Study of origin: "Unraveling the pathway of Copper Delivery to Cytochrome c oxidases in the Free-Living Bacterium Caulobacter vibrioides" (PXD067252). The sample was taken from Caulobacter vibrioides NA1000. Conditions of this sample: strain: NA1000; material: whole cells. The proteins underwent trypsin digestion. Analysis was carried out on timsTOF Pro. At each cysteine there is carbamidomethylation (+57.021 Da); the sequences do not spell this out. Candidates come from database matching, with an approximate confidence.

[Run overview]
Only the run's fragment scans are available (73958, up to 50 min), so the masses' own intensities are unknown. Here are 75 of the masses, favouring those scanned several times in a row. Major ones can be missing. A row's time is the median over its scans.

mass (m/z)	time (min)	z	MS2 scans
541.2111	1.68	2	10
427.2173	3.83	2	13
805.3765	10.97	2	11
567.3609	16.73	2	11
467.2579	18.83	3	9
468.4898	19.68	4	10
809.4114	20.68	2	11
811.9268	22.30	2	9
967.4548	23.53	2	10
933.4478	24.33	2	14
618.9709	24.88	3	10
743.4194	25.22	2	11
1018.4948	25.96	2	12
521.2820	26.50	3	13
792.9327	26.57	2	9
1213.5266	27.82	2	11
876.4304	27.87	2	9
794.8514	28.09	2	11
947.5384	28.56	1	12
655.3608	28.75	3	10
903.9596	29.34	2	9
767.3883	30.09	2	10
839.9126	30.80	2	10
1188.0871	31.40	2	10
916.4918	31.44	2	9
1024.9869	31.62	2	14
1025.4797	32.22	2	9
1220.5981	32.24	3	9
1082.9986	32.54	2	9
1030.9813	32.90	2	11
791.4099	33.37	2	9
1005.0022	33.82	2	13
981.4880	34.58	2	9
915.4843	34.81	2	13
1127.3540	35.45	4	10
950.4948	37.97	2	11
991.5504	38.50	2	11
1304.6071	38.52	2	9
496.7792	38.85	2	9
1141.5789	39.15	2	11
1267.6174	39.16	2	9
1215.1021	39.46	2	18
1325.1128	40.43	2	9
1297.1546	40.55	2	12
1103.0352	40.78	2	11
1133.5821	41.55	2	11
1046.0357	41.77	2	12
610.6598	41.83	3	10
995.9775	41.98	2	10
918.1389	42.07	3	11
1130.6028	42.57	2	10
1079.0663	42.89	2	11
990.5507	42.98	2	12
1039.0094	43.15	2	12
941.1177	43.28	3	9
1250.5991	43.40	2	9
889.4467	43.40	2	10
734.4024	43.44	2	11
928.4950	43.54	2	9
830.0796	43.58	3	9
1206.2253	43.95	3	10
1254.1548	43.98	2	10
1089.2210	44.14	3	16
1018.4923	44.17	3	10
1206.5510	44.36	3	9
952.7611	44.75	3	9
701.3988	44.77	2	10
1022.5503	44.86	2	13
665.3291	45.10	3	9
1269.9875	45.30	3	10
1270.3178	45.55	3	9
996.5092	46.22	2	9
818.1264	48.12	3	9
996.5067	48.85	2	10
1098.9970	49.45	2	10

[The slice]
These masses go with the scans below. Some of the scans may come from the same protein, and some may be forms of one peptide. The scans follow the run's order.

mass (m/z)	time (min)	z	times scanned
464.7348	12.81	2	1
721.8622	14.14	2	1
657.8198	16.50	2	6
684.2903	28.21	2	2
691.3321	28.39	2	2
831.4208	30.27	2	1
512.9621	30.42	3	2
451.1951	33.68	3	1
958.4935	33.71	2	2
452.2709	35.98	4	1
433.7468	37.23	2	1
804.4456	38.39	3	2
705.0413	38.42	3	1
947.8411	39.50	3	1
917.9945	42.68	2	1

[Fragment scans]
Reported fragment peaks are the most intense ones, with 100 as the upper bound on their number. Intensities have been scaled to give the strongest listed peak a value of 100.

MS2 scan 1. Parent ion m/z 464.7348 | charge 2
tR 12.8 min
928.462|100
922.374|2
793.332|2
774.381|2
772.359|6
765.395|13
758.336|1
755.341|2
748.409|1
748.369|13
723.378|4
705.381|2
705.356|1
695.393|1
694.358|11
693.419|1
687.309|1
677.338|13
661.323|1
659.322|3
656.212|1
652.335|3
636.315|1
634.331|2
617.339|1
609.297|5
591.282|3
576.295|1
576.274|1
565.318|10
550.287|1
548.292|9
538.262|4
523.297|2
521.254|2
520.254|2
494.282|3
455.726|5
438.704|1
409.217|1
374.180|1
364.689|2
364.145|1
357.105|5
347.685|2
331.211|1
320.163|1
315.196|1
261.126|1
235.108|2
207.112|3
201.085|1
Fragment assignments: 494.282 is y3 +YRR, 565.318 is y4 +A, 694.358 is y5 +E, 347.685 is y5++, 765.395 is y6 +A, 235.108 is b2 +YA, 364.145 is b3 +E, 548.292 is y4-NH3, 677.338 is y5-NH3, 748.369 is y6-NH3, 207.112 is a2, 455.726 is prec-H2O++, 928.462 is prec
Shortlist:
1. YAEAYRR	very likely, 95%
From: Myo-inositol 2-dehydrogenase IdhA (idhA, A0A0H3C7V9)

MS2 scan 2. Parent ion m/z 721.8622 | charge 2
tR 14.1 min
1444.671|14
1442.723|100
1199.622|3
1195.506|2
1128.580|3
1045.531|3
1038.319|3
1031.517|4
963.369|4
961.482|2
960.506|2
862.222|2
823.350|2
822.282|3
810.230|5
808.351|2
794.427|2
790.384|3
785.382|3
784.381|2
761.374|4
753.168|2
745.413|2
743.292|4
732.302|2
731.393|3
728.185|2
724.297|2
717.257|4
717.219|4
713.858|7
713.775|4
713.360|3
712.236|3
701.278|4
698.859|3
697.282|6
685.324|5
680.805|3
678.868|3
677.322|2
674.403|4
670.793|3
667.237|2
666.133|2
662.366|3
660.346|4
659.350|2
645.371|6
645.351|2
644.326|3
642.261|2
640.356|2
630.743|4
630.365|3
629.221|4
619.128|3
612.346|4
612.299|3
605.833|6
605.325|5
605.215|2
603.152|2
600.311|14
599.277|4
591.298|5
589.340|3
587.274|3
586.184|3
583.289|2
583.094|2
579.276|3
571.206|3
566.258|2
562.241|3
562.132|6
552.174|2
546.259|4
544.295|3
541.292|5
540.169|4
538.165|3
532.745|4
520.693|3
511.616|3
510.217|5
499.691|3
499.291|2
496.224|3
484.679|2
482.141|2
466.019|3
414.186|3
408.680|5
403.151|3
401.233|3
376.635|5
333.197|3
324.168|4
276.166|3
Fragment assignments: 333.197 is y3 +SAR, 659.350 is y7, 1031.517 is y11, 1128.580 is y12 +P, 1199.622 is y13 +A, 600.311 is y13++, 612.299 is b6, 713.360 is b7 +T, 784.381 is b8 +A, 544.295 is y6-H2O, 591.298 is y13-H2O++
Shortlist:
1. KDAPAETAPASASAR	very likely, 90%
From: RND family efflux transporter, MFP subunit (CCNA_03300, A0A0H3CC02)

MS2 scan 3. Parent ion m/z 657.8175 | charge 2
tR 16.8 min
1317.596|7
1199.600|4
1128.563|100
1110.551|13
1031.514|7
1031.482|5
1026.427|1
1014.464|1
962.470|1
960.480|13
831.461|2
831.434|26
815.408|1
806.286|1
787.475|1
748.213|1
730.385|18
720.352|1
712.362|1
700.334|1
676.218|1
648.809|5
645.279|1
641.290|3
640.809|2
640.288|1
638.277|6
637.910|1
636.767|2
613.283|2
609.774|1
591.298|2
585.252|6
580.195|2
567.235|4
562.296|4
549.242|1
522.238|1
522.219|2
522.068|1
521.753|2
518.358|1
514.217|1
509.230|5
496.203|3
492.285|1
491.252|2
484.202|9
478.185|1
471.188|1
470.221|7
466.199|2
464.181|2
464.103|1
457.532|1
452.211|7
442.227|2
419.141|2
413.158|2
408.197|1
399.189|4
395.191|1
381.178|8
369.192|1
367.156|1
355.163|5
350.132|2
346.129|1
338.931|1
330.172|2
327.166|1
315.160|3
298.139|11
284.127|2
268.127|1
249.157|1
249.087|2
Compared with scan 2, this peptide measures about 128.09 Da lighter. Shared peaks include scan 2's y11, y12 and y13. Moved by the same mass: that scan's b6 to 484.202 (b5 here).
Fragment assignments: 491.252 is y5, 562.296 is y6 +A, 330.172 is y7++ +P, 730.385 is y8 +A, 831.434 is y9 +T, 960.480 is y10 +E, 1031.514 is y11 +A, 1128.563 is y12 +P, 1199.600 is y13 +A, 284.127 is b3 +DAP, 355.163 is b4 +A, 484.202 is b5 +E, 585.252 is b6 +T, 712.362 is y8-H2O, 1110.551 is y12-H2O, 591.298 is y13-H2O++, 466.199 is b5-H2O, 567.235 is b6-H2O, 638.277 is b7-H2O, 327.166 is a4, 648.809 is prec-H2O++, 298.139 is internal-PAE, 399.189 is internal-PAET
Shortlist:
1. DAPAETAPASASAR	near certain, 99%
From: RND family efflux transporter, MFP subunit (CCNA_03300, A0A0H3CC02)

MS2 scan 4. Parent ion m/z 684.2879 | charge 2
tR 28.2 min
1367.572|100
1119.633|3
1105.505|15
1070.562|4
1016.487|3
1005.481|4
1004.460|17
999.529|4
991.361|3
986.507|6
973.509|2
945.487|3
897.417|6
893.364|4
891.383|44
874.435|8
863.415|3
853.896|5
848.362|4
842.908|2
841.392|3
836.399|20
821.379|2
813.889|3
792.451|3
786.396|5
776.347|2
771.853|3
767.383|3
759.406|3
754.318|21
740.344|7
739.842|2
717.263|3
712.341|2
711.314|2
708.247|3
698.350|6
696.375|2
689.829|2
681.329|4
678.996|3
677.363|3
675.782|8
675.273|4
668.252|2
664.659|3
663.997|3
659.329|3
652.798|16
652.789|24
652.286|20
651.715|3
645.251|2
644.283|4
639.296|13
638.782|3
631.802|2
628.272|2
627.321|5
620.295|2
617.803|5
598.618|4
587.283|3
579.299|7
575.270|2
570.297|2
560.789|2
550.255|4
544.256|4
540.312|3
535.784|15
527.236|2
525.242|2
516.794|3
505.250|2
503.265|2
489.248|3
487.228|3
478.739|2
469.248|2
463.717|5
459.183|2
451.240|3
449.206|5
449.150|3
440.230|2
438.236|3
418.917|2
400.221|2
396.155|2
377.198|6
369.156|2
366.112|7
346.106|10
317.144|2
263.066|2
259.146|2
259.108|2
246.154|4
Fragment assignments: 246.154 is y2 +AR, 377.198 is y3 +M, 639.296 is y5 +FD, 754.318 is y6 +D, 891.383 is y7 +H, 1004.460 is y8 +I, 1105.505 is y9 +T, 263.066 is b2 +DM(ox), 369.156 is y6-NH3++, 544.256 is y9-H2O++, 346.106 is b3-H2O, 459.183 is b4-H2O, 652.286 is prec-CH4SO++, 675.273 is prec-H2O++, 675.782 is prec-NH3++, 1367.572 is prec, 652.789 is prec-CH4SO++ isotope
Shortlist:
1. DM(ox)TIHDFDMAR	near certain, 99%
From: Myo-inositol 2-dehydrogenase IdhA (idhA, A0A0H3C7V9)

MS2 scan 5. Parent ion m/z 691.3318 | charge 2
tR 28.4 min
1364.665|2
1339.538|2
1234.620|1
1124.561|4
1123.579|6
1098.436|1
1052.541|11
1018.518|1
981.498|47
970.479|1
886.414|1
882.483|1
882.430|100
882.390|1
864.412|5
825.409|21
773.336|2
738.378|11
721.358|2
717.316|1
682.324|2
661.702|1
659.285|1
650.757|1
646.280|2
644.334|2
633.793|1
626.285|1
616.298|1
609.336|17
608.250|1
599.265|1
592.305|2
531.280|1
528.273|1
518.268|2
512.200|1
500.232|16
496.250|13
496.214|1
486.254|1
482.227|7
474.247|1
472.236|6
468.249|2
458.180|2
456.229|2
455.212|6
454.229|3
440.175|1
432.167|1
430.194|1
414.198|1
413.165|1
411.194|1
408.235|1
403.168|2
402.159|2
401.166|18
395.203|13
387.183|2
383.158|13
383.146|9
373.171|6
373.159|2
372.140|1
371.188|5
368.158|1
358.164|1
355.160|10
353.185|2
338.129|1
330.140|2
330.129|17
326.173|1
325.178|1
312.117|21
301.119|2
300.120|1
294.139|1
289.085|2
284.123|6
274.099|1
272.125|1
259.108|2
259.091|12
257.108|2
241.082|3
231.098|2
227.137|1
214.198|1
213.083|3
Fragment assignments: 395.203 is y3 +GYR, 496.250 is y4 +T, 609.336 is y5 +L, 738.378 is y6 +E, 825.409 is y7 +S, 882.430 is y8 +G, 981.498 is y9 +V, 1052.541 is y10 +A, 1123.579 is y11 +A, 259.091 is b2 +EE, 330.129 is b3 +A, 401.166 is b4 +A, 500.232 is b5 +V, 773.336 is b8 +GSE, 886.414 is b9 +L, 592.305 is y5-NH3, 721.358 is y6-NH3, 864.412 is y8-H2O, 241.082 is b2-H2O, 312.117 is b3-H2O, 383.158 is b4-H2O, 482.227 is b5-H2O, 231.098 is a2, 373.171 is a4, 472.236 is a5, 682.324 is prec-H2O++, 272.125 is internal-EAA
Shortlist:
1. EEAAVGSELTGYR	near certain, 99%
From: RND family efflux transporter, MFP subunit (CCNA_03300, A0A0H3CC02)

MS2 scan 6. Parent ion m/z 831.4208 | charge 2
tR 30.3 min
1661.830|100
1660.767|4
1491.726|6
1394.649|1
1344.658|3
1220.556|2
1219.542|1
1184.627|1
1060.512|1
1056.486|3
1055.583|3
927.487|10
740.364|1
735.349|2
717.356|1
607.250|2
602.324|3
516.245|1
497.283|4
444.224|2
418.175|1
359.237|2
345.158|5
Fragment assignments: 359.237 is y3 +LAR, 602.324 is y5 +QD, 717.356 is y6 +D, 927.487 is y8 +PI, 1055.583 is y9 +K, 1184.627 is y10 +E, 1344.658 is y11 +C, 1491.726 is y12 +F, 607.250 is b5, 735.349 is b6 +K, 1060.512 is b9 +PID, 1661.830 is prec, 418.175 is internal-CEK
Shortlist:
1. AVFCEKPIDQDLAR	near certain, 99%
From: Myo-inositol 2-dehydrogenase IdhA (idhA, A0A0H3C7V9)

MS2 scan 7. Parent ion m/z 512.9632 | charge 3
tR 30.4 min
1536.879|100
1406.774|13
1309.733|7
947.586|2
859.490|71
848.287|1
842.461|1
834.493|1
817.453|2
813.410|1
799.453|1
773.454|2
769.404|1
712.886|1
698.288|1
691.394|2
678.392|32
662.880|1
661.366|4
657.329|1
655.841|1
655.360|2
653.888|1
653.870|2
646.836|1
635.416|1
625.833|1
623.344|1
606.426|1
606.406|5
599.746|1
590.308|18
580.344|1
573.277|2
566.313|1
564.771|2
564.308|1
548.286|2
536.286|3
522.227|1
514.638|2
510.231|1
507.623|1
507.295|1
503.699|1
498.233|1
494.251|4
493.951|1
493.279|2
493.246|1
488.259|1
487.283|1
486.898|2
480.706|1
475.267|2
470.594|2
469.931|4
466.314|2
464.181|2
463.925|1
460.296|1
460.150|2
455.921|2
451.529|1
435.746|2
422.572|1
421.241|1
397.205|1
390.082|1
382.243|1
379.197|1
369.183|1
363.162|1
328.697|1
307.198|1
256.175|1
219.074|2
Fragment assignments: 493.246 is y5, 590.308 is y6 +P, 859.490 is y8 +LR, 536.286 is y10++ +PD, 475.267 is y13+++ +PVR, 466.314 is b4, 678.392 is b6 +PD, 947.586 is b8 +LR, 573.277 is y6-NH3, 842.461 is y8-NH3, 1309.733 is y12-NH3, 655.360 is y12-NH3++, 1406.774 is y13-NH3, 661.366 is b6-NH3, 773.454 is b7-H2O, 507.295 is prec-NH3+++, 1536.879 is prec, 256.175 is internal-VR
Shortlist:
1. LPVRPDLRPGGFGR	very likely, 90%
From: RND family efflux transporter, MFP subunit (CCNA_03300, A0A0H3CC02)

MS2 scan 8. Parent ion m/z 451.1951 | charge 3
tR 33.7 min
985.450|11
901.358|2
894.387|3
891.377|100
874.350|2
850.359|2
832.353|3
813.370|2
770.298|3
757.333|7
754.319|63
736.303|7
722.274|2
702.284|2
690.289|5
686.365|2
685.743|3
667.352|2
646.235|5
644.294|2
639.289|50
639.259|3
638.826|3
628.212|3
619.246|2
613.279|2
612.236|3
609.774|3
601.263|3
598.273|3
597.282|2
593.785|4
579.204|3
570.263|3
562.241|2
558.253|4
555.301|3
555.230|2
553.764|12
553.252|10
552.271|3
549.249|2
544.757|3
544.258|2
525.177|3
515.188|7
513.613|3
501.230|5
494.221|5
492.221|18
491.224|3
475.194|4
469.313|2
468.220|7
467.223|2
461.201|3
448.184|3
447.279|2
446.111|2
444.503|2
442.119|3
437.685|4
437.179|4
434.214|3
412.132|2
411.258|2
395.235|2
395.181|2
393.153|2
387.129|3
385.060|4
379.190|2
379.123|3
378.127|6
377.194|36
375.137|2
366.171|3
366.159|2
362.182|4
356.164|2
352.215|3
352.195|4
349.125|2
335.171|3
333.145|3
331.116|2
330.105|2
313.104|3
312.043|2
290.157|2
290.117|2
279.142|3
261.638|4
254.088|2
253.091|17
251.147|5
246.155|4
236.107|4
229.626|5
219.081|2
Compared with scan 4, the neutral mass is about 16.00 Da lighter. Shared peaks include that scan's y2, y3, y5, y6 and y7.
Fragment assignments: 246.155 is y2 +AR, 377.194 is y3 +M, 492.221 is y4 +D, 639.289 is y5 +F, 754.319 is y6 +D, 891.377 is y7 +H, 553.252 is y9++ +TI, 461.201 is b4, 598.273 is b5 +H, 475.194 is y4-NH3, 736.303 is y6-H2O, 874.350 is y7-NH3, 437.179 is y7-H2O++, 437.685 is y7-NH3++, 494.221 is y8-NH3++, 544.258 is y9-H2O++, 609.774 is y10-H2O++, 330.105 is b3-H2O, 219.081 is a2, 570.263 is a5, 251.147 is internal-IH, 253.091 is internal-HD, 352.195 is internal-TIH, 378.127 is internal-DFD, 467.223 is internal-TIHD, 515.188 is internal-HDFD, 544.757 is y9-H2O++ isotope
Shortlist:
1. DMTIHDFDMAR	near certain, 99%
From: Myo-inositol 2-dehydrogenase IdhA (idhA, A0A0H3C7V9)

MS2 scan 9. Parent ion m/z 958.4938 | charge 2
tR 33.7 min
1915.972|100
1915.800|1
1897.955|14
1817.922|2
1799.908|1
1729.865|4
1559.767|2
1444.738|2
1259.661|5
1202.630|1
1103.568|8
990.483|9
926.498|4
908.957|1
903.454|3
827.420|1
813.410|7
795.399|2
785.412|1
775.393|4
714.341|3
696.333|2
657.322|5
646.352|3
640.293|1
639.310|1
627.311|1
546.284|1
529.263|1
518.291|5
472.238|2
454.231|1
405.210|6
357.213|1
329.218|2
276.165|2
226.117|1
Fragment assignments: 276.165 is y2 +TR, 405.210 is y3 +E, 518.291 is y4 +I, 646.352 is y5 +Q, 775.393 is y6 +E, 903.454 is y7 +Q, 990.483 is y8 +S, 1103.568 is y9 +L, 1202.630 is y10 +V, 1259.661 is y11 +G, 1444.738 is y13 +GQ, 1559.767 is y14 +D, 1729.865 is y16 +GL, 908.957 is y17++ +S, 357.213 is b4, 472.238 is b5 +D, 529.263 is b6 +G, 657.322 is b7 +Q, 714.341 is b8 +G, 813.410 is b9 +V, 926.498 is b10 +L, 226.117 is b3-H2O, 454.231 is b5-H2O, 639.310 is b7-H2O, 640.293 is b7-NH3, 696.333 is b8-H2O, 795.399 is b9-H2O, 329.218 is a4, 785.412 is a9, 1915.972 is prec
Shortlist:
1. VSGLDGQGVLSQEQIETR	near certain, 99%
From: RND family efflux transporter, MFP subunit (CCNA_03300, A0A0H3CC02)

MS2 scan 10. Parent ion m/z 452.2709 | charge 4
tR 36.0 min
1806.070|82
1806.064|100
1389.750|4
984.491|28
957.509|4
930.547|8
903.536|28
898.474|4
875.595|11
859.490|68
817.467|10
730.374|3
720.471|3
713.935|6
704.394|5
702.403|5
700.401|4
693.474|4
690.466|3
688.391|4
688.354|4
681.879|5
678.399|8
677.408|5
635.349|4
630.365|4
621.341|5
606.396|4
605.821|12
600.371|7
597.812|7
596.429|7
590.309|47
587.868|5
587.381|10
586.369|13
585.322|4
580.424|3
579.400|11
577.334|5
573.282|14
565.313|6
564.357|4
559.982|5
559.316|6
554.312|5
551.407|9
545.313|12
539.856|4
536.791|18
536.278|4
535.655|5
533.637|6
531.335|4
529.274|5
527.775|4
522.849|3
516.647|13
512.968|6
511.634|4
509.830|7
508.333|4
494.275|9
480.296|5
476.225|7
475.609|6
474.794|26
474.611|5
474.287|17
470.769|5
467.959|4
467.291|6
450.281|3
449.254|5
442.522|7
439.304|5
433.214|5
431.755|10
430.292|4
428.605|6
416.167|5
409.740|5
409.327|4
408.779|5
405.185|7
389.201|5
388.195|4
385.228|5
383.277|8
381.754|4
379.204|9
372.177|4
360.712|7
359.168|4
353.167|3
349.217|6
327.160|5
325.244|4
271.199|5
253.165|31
Against scan 7, the neutral mass is about 269.19 Da heavier. Shared peaks include that scan's y6, y8 and y10++.
Fragment assignments: 379.204 is y3 +FGR, 590.309 is y6 +PGG, 859.490 is y8 +LR, 536.278 is y10++ +PD, 512.968 is y14+++, 383.277 is b3 +IRL, 579.400 is b5 +PV, 474.287 is b8++ +RPD, 476.225 is y5-NH3, 573.282 is y6-NH3, 957.509 is y9-NH3, 527.775 is y10-NH3++, 605.821 is y11-NH3++, 253.165 is b2-NH3, 930.547 is b8-NH3, 600.371 is b10-NH3++, 677.408 is b12-NH3++, 551.407 is a5, 903.536 is prec++, 1806.064 is prec, 450.281 is internal-PVRP, 565.313 is internal-PVRPD
Shortlist:
1. IRLPVRPDLRPGGFGR	very likely, 90%
From: RND family efflux transporter, MFP subunit (CCNA_03300, A0A0H3CC02)

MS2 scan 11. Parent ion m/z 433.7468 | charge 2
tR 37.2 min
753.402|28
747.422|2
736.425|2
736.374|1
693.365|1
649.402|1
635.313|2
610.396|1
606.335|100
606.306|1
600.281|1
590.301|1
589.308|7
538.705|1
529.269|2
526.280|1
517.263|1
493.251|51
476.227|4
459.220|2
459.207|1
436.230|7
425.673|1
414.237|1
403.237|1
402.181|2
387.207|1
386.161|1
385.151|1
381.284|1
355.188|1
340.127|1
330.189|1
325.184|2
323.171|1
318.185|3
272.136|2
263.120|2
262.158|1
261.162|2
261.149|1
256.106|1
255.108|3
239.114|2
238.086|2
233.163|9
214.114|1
Fragment assignments: 436.230 is y3 +FNR, 493.251 is y4 +G, 606.335 is y5 +L, 753.402 is y6 +F, 261.162 is b2 +LF, 272.136 is y2-NH3, 476.227 is y4-NH3, 589.308 is y5-NH3, 736.374 is y6-NH3, 233.163 is a2
Shortlist:
1. LFLGFNR	near certain, 99%
From: Myo-inositol 2-dehydrogenase IdhA (idhA, A0A0H3C7V9)

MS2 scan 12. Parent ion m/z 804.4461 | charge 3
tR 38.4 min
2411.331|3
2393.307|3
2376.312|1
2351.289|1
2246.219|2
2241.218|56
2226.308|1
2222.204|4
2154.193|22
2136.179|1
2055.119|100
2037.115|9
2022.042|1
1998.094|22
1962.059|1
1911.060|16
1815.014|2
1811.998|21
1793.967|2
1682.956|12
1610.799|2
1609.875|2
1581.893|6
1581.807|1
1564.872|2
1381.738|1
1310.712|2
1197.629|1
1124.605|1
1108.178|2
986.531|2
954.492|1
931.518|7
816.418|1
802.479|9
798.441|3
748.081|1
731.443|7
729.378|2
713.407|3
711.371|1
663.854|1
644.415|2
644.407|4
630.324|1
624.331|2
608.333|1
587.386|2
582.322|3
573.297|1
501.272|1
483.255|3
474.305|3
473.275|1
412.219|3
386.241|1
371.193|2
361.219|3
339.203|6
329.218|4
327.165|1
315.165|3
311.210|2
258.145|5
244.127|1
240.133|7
Fragment assignments: 361.219 is y3 +VSR, 474.305 is y4 +L, 587.386 is y5 +L, 644.407 is y6 +G, 731.443 is y7 +S, 802.479 is y8 +A, 931.518 is y9 +E, 608.333 is y13++, 713.407 is y15++ +PL, 1581.893 is y16 +R, 1682.956 is y17 +T, 1811.998 is y18 +E, 1911.060 is y19 +V, 1998.094 is y20 +S, 2055.119 is y21 +G, 2154.193 is y22 +V, 2241.218 is y23 +S, 258.145 is b3 +AVS, 501.272 is b6 +VGS, 729.378 is b8 +VE, 986.531 is b10 +TR, 1310.712 is b14, 1609.875 is b17 +GIE, 1564.872 is y16-NH3, 1793.967 is y18-H2O, 2037.115 is y21-H2O, 2136.179 is y22-H2O, 240.133 is b3-H2O, 339.203 is b4-H2O, 483.255 is b6-H2O, 582.322 is b7-H2O, 711.371 is b8-H2O, 473.275 is a6, 798.441 is prec-H2O+++, 2411.331 is prec, 371.193 is internal-GIEA
Shortlist:
1. AVSVGSVETRPLGGGIEASGLLVSR	near certain, 99%
From: RND family efflux transporter, MFP subunit (CCNA_03300, A0A0H3CC02)

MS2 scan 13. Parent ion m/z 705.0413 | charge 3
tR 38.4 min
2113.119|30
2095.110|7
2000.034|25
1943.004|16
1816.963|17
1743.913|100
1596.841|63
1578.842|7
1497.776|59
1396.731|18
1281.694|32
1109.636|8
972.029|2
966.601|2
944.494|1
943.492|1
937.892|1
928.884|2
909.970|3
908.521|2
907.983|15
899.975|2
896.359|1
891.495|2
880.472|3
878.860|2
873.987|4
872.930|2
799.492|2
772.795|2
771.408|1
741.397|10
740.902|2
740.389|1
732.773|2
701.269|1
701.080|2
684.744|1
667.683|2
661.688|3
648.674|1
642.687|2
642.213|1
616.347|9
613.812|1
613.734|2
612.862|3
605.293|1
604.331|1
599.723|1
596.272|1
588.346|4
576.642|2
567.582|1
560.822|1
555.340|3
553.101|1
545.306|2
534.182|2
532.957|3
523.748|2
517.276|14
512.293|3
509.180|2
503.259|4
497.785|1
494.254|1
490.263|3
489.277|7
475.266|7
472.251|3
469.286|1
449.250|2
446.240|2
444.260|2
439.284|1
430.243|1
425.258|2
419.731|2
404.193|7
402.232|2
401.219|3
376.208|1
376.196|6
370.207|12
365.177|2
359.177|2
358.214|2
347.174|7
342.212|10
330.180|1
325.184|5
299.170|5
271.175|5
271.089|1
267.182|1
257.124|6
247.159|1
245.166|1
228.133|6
Fragment assignments: 741.397 is y7, 449.250 is y8++ +R, 1109.636 is y10 +VI, 1281.694 is y12 +GD, 1396.731 is y13 +D, 1497.776 is y14 +T, 1596.841 is y15 +V, 1743.913 is y16 +F, 907.983 is y17++ +A, 943.492 is y18++ +A, 1943.004 is y19 +G, 2000.034 is y20 +G, 228.133 is b3 +LGG, 299.170 is b4 +A, 370.207 is b5 +A, 517.276 is b6 +F, 616.347 is b7 +V, 880.472 is y8-NH3, 604.331 is y11-NH3++, 740.389 is y14-H2O++, 1578.842 is y15-H2O, 271.175 is a4, 342.212 is a5, 489.277 is a6, 588.346 is a7, 2113.119 is prec, 257.124 is internal-QQ
Shortlist:
1. LGGAAFVTDGDVIRPAQQAAR	near certain, 99%
From: RND family efflux transporter, MFP subunit (CCNA_03300, A0A0H3CC02)

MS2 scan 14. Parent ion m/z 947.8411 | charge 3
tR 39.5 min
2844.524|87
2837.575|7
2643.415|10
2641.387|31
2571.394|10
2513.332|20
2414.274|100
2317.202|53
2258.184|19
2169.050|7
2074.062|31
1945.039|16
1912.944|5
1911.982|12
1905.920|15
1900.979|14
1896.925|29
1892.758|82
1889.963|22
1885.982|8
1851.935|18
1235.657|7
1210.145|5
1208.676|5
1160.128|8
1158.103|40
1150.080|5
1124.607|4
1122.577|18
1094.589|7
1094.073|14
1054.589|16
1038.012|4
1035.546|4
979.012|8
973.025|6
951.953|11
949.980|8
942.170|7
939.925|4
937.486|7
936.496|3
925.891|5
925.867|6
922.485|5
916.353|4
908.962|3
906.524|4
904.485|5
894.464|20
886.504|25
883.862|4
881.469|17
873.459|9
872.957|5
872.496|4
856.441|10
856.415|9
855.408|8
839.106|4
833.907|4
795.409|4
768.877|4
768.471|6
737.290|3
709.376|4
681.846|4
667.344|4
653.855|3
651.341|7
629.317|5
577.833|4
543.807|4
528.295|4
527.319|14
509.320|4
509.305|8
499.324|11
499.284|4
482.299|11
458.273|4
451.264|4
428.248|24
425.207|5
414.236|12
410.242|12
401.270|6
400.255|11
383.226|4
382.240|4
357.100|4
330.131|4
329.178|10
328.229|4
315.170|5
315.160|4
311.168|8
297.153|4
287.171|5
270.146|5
Fragment assignments: 886.504 is y8, 1054.589 is y10 +PA, 653.855 is y12++ +HD, 872.957 is y16++, 922.485 is y17++ +V, 1945.039 is y18 +T, 973.025 is y18++, 2074.062 is y19 +E, 1094.073 is y20++ +L, 2258.184 is y21 +A, 1158.103 is y22++ +G, 2414.274 is y23 +V, 2513.332 is y24 +V, 2641.387 is y26 +AG, 329.178 is b4, 428.248 is b5 +V, 527.319 is b6 +V, 768.471 is b9 +GAL, 894.464 is b18++, 795.409 is y15-H2O++, 311.168 is b4-H2O, 410.242 is b5-H2O, 509.305 is b6-H2O, 400.255 is a5, 499.324 is a6, 942.170 is prec-NH3+++, 451.264 is internal-TVHI, 873.459 is y16++ isotope
Shortlist:
1. LSAGVVGALETVHITSHDPAPPPVSYVK	very likely, 90%
From: Myo-inositol 2-dehydrogenase IdhA (idhA, A0A0H3C7V9)

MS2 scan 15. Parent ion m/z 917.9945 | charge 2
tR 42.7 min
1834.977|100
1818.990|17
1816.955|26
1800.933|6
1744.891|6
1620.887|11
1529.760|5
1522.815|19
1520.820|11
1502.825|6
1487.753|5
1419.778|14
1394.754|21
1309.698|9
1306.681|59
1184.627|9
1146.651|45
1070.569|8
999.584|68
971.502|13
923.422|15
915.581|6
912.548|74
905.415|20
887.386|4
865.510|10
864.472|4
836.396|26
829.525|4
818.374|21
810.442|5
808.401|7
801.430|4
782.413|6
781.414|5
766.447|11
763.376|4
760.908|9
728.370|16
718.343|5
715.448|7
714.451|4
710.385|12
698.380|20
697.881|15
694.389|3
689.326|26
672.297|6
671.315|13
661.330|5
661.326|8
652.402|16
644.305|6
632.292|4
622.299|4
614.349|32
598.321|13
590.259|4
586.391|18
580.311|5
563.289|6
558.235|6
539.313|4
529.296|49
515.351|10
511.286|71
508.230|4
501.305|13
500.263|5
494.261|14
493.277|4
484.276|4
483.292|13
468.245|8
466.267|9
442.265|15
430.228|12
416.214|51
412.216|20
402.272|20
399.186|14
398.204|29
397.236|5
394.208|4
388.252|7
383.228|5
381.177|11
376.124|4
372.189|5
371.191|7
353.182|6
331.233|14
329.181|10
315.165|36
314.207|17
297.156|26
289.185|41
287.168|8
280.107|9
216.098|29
Fragment assignments: 289.185 is y3 +AAK, 402.272 is y4 +L, 515.351 is y5 +L, 586.391 is y6 +A, 714.451 is y7 +Q, 912.548 is y9 +PT, 999.584 is y10 +S, 1146.651 is y11 +F, 1306.681 is y12 +C, 1419.778 is y13 +L, 710.385 is y13++, 1520.820 is y14 +T, 760.908 is y14++, 810.442 is y15++ +V, 216.098 is b2 +TN, 315.165 is b3 +V, 416.214 is b4 +T, 529.296 is b5 +L, 689.326 is b6 +C, 836.396 is b7 +F, 923.422 is b8 +S, 801.430 is y15-H2O++, 297.156 is b3-H2O, 398.204 is b4-H2O, 399.186 is b4-NH3, 511.286 is b5-H2O, 671.315 is b6-H2O, 672.297 is b6-NH3, 818.374 is b7-H2O, 905.415 is b8-H2O, 1529.760 is b14-NH3, 287.168 is a3, 501.305 is a5, 661.330 is a6, 808.401 is a7, 1834.977 is prec, 314.207 is internal-VTL
Shortlist:
1. TNVTLCFSPTQALLAAK	near certain, 99%
From: Probable transaldolase (tal, B8H6D3)

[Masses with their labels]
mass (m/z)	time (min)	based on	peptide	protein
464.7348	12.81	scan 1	YAEAYRR	idhA
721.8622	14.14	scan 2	KDAPAETAPASASAR	RND family efflux transporter, MFP subunit (A0A0H3CC02)
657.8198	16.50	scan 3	DAPAETAPASASAR	RND family efflux transporter, MFP subunit (A0A0H3CC02)
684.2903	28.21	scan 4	DM(ox)TIHDFDMAR	idhA
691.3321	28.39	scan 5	EEAAVGSELTGYR	RND family efflux transporter, MFP subunit (A0A0H3CC02)
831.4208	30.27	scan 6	AVFCEKPIDQDLAR	idhA
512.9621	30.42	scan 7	LPVRPDLRPGGFGR	RND family efflux transporter, MFP subunit (A0A0H3CC02)
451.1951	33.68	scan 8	DMTIHDFDMAR	idhA
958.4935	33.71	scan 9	VSGLDGQGVLSQEQIETR	RND family efflux transporter, MFP subunit (A0A0H3CC02)
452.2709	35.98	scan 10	IRLPVRPDLRPGGFGR	RND family efflux transporter, MFP subunit (A0A0H3CC02)
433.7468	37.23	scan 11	LFLGFNR	idhA
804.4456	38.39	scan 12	AVSVGSVETRPLGGGIEASGLLVSR	RND family efflux transporter, MFP subunit (A0A0H3CC02)
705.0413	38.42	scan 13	LGGAAFVTDGDVIRPAQQAAR	RND family efflux transporter, MFP subunit (A0A0H3CC02)
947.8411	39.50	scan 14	LSAGVVGALETVHITSHDPAPPPVSYVK	idhA
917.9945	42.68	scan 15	TNVTLCFSPTQALLAAK	tal

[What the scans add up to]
- Scans 1, 4, 6, 8, 11 and 14: 5 peptides of Myo-inositol 2-dehydrogenase IdhA (idhA, A0A0H3C7V9). These scans cover residues 87-100, 115-121, 134-161, 169-179 and 278-284 of its 328 residues.
- Scans 2, 3, 5, 7, 9, 10, 12 and 13: 8 peptides of RND family efflux transporter, MFP subunit (CCNA_03300, A0A0H3CC02). These scans cover residues 43-95, 142-159, 269-284 and 349-369 of its 369 residues.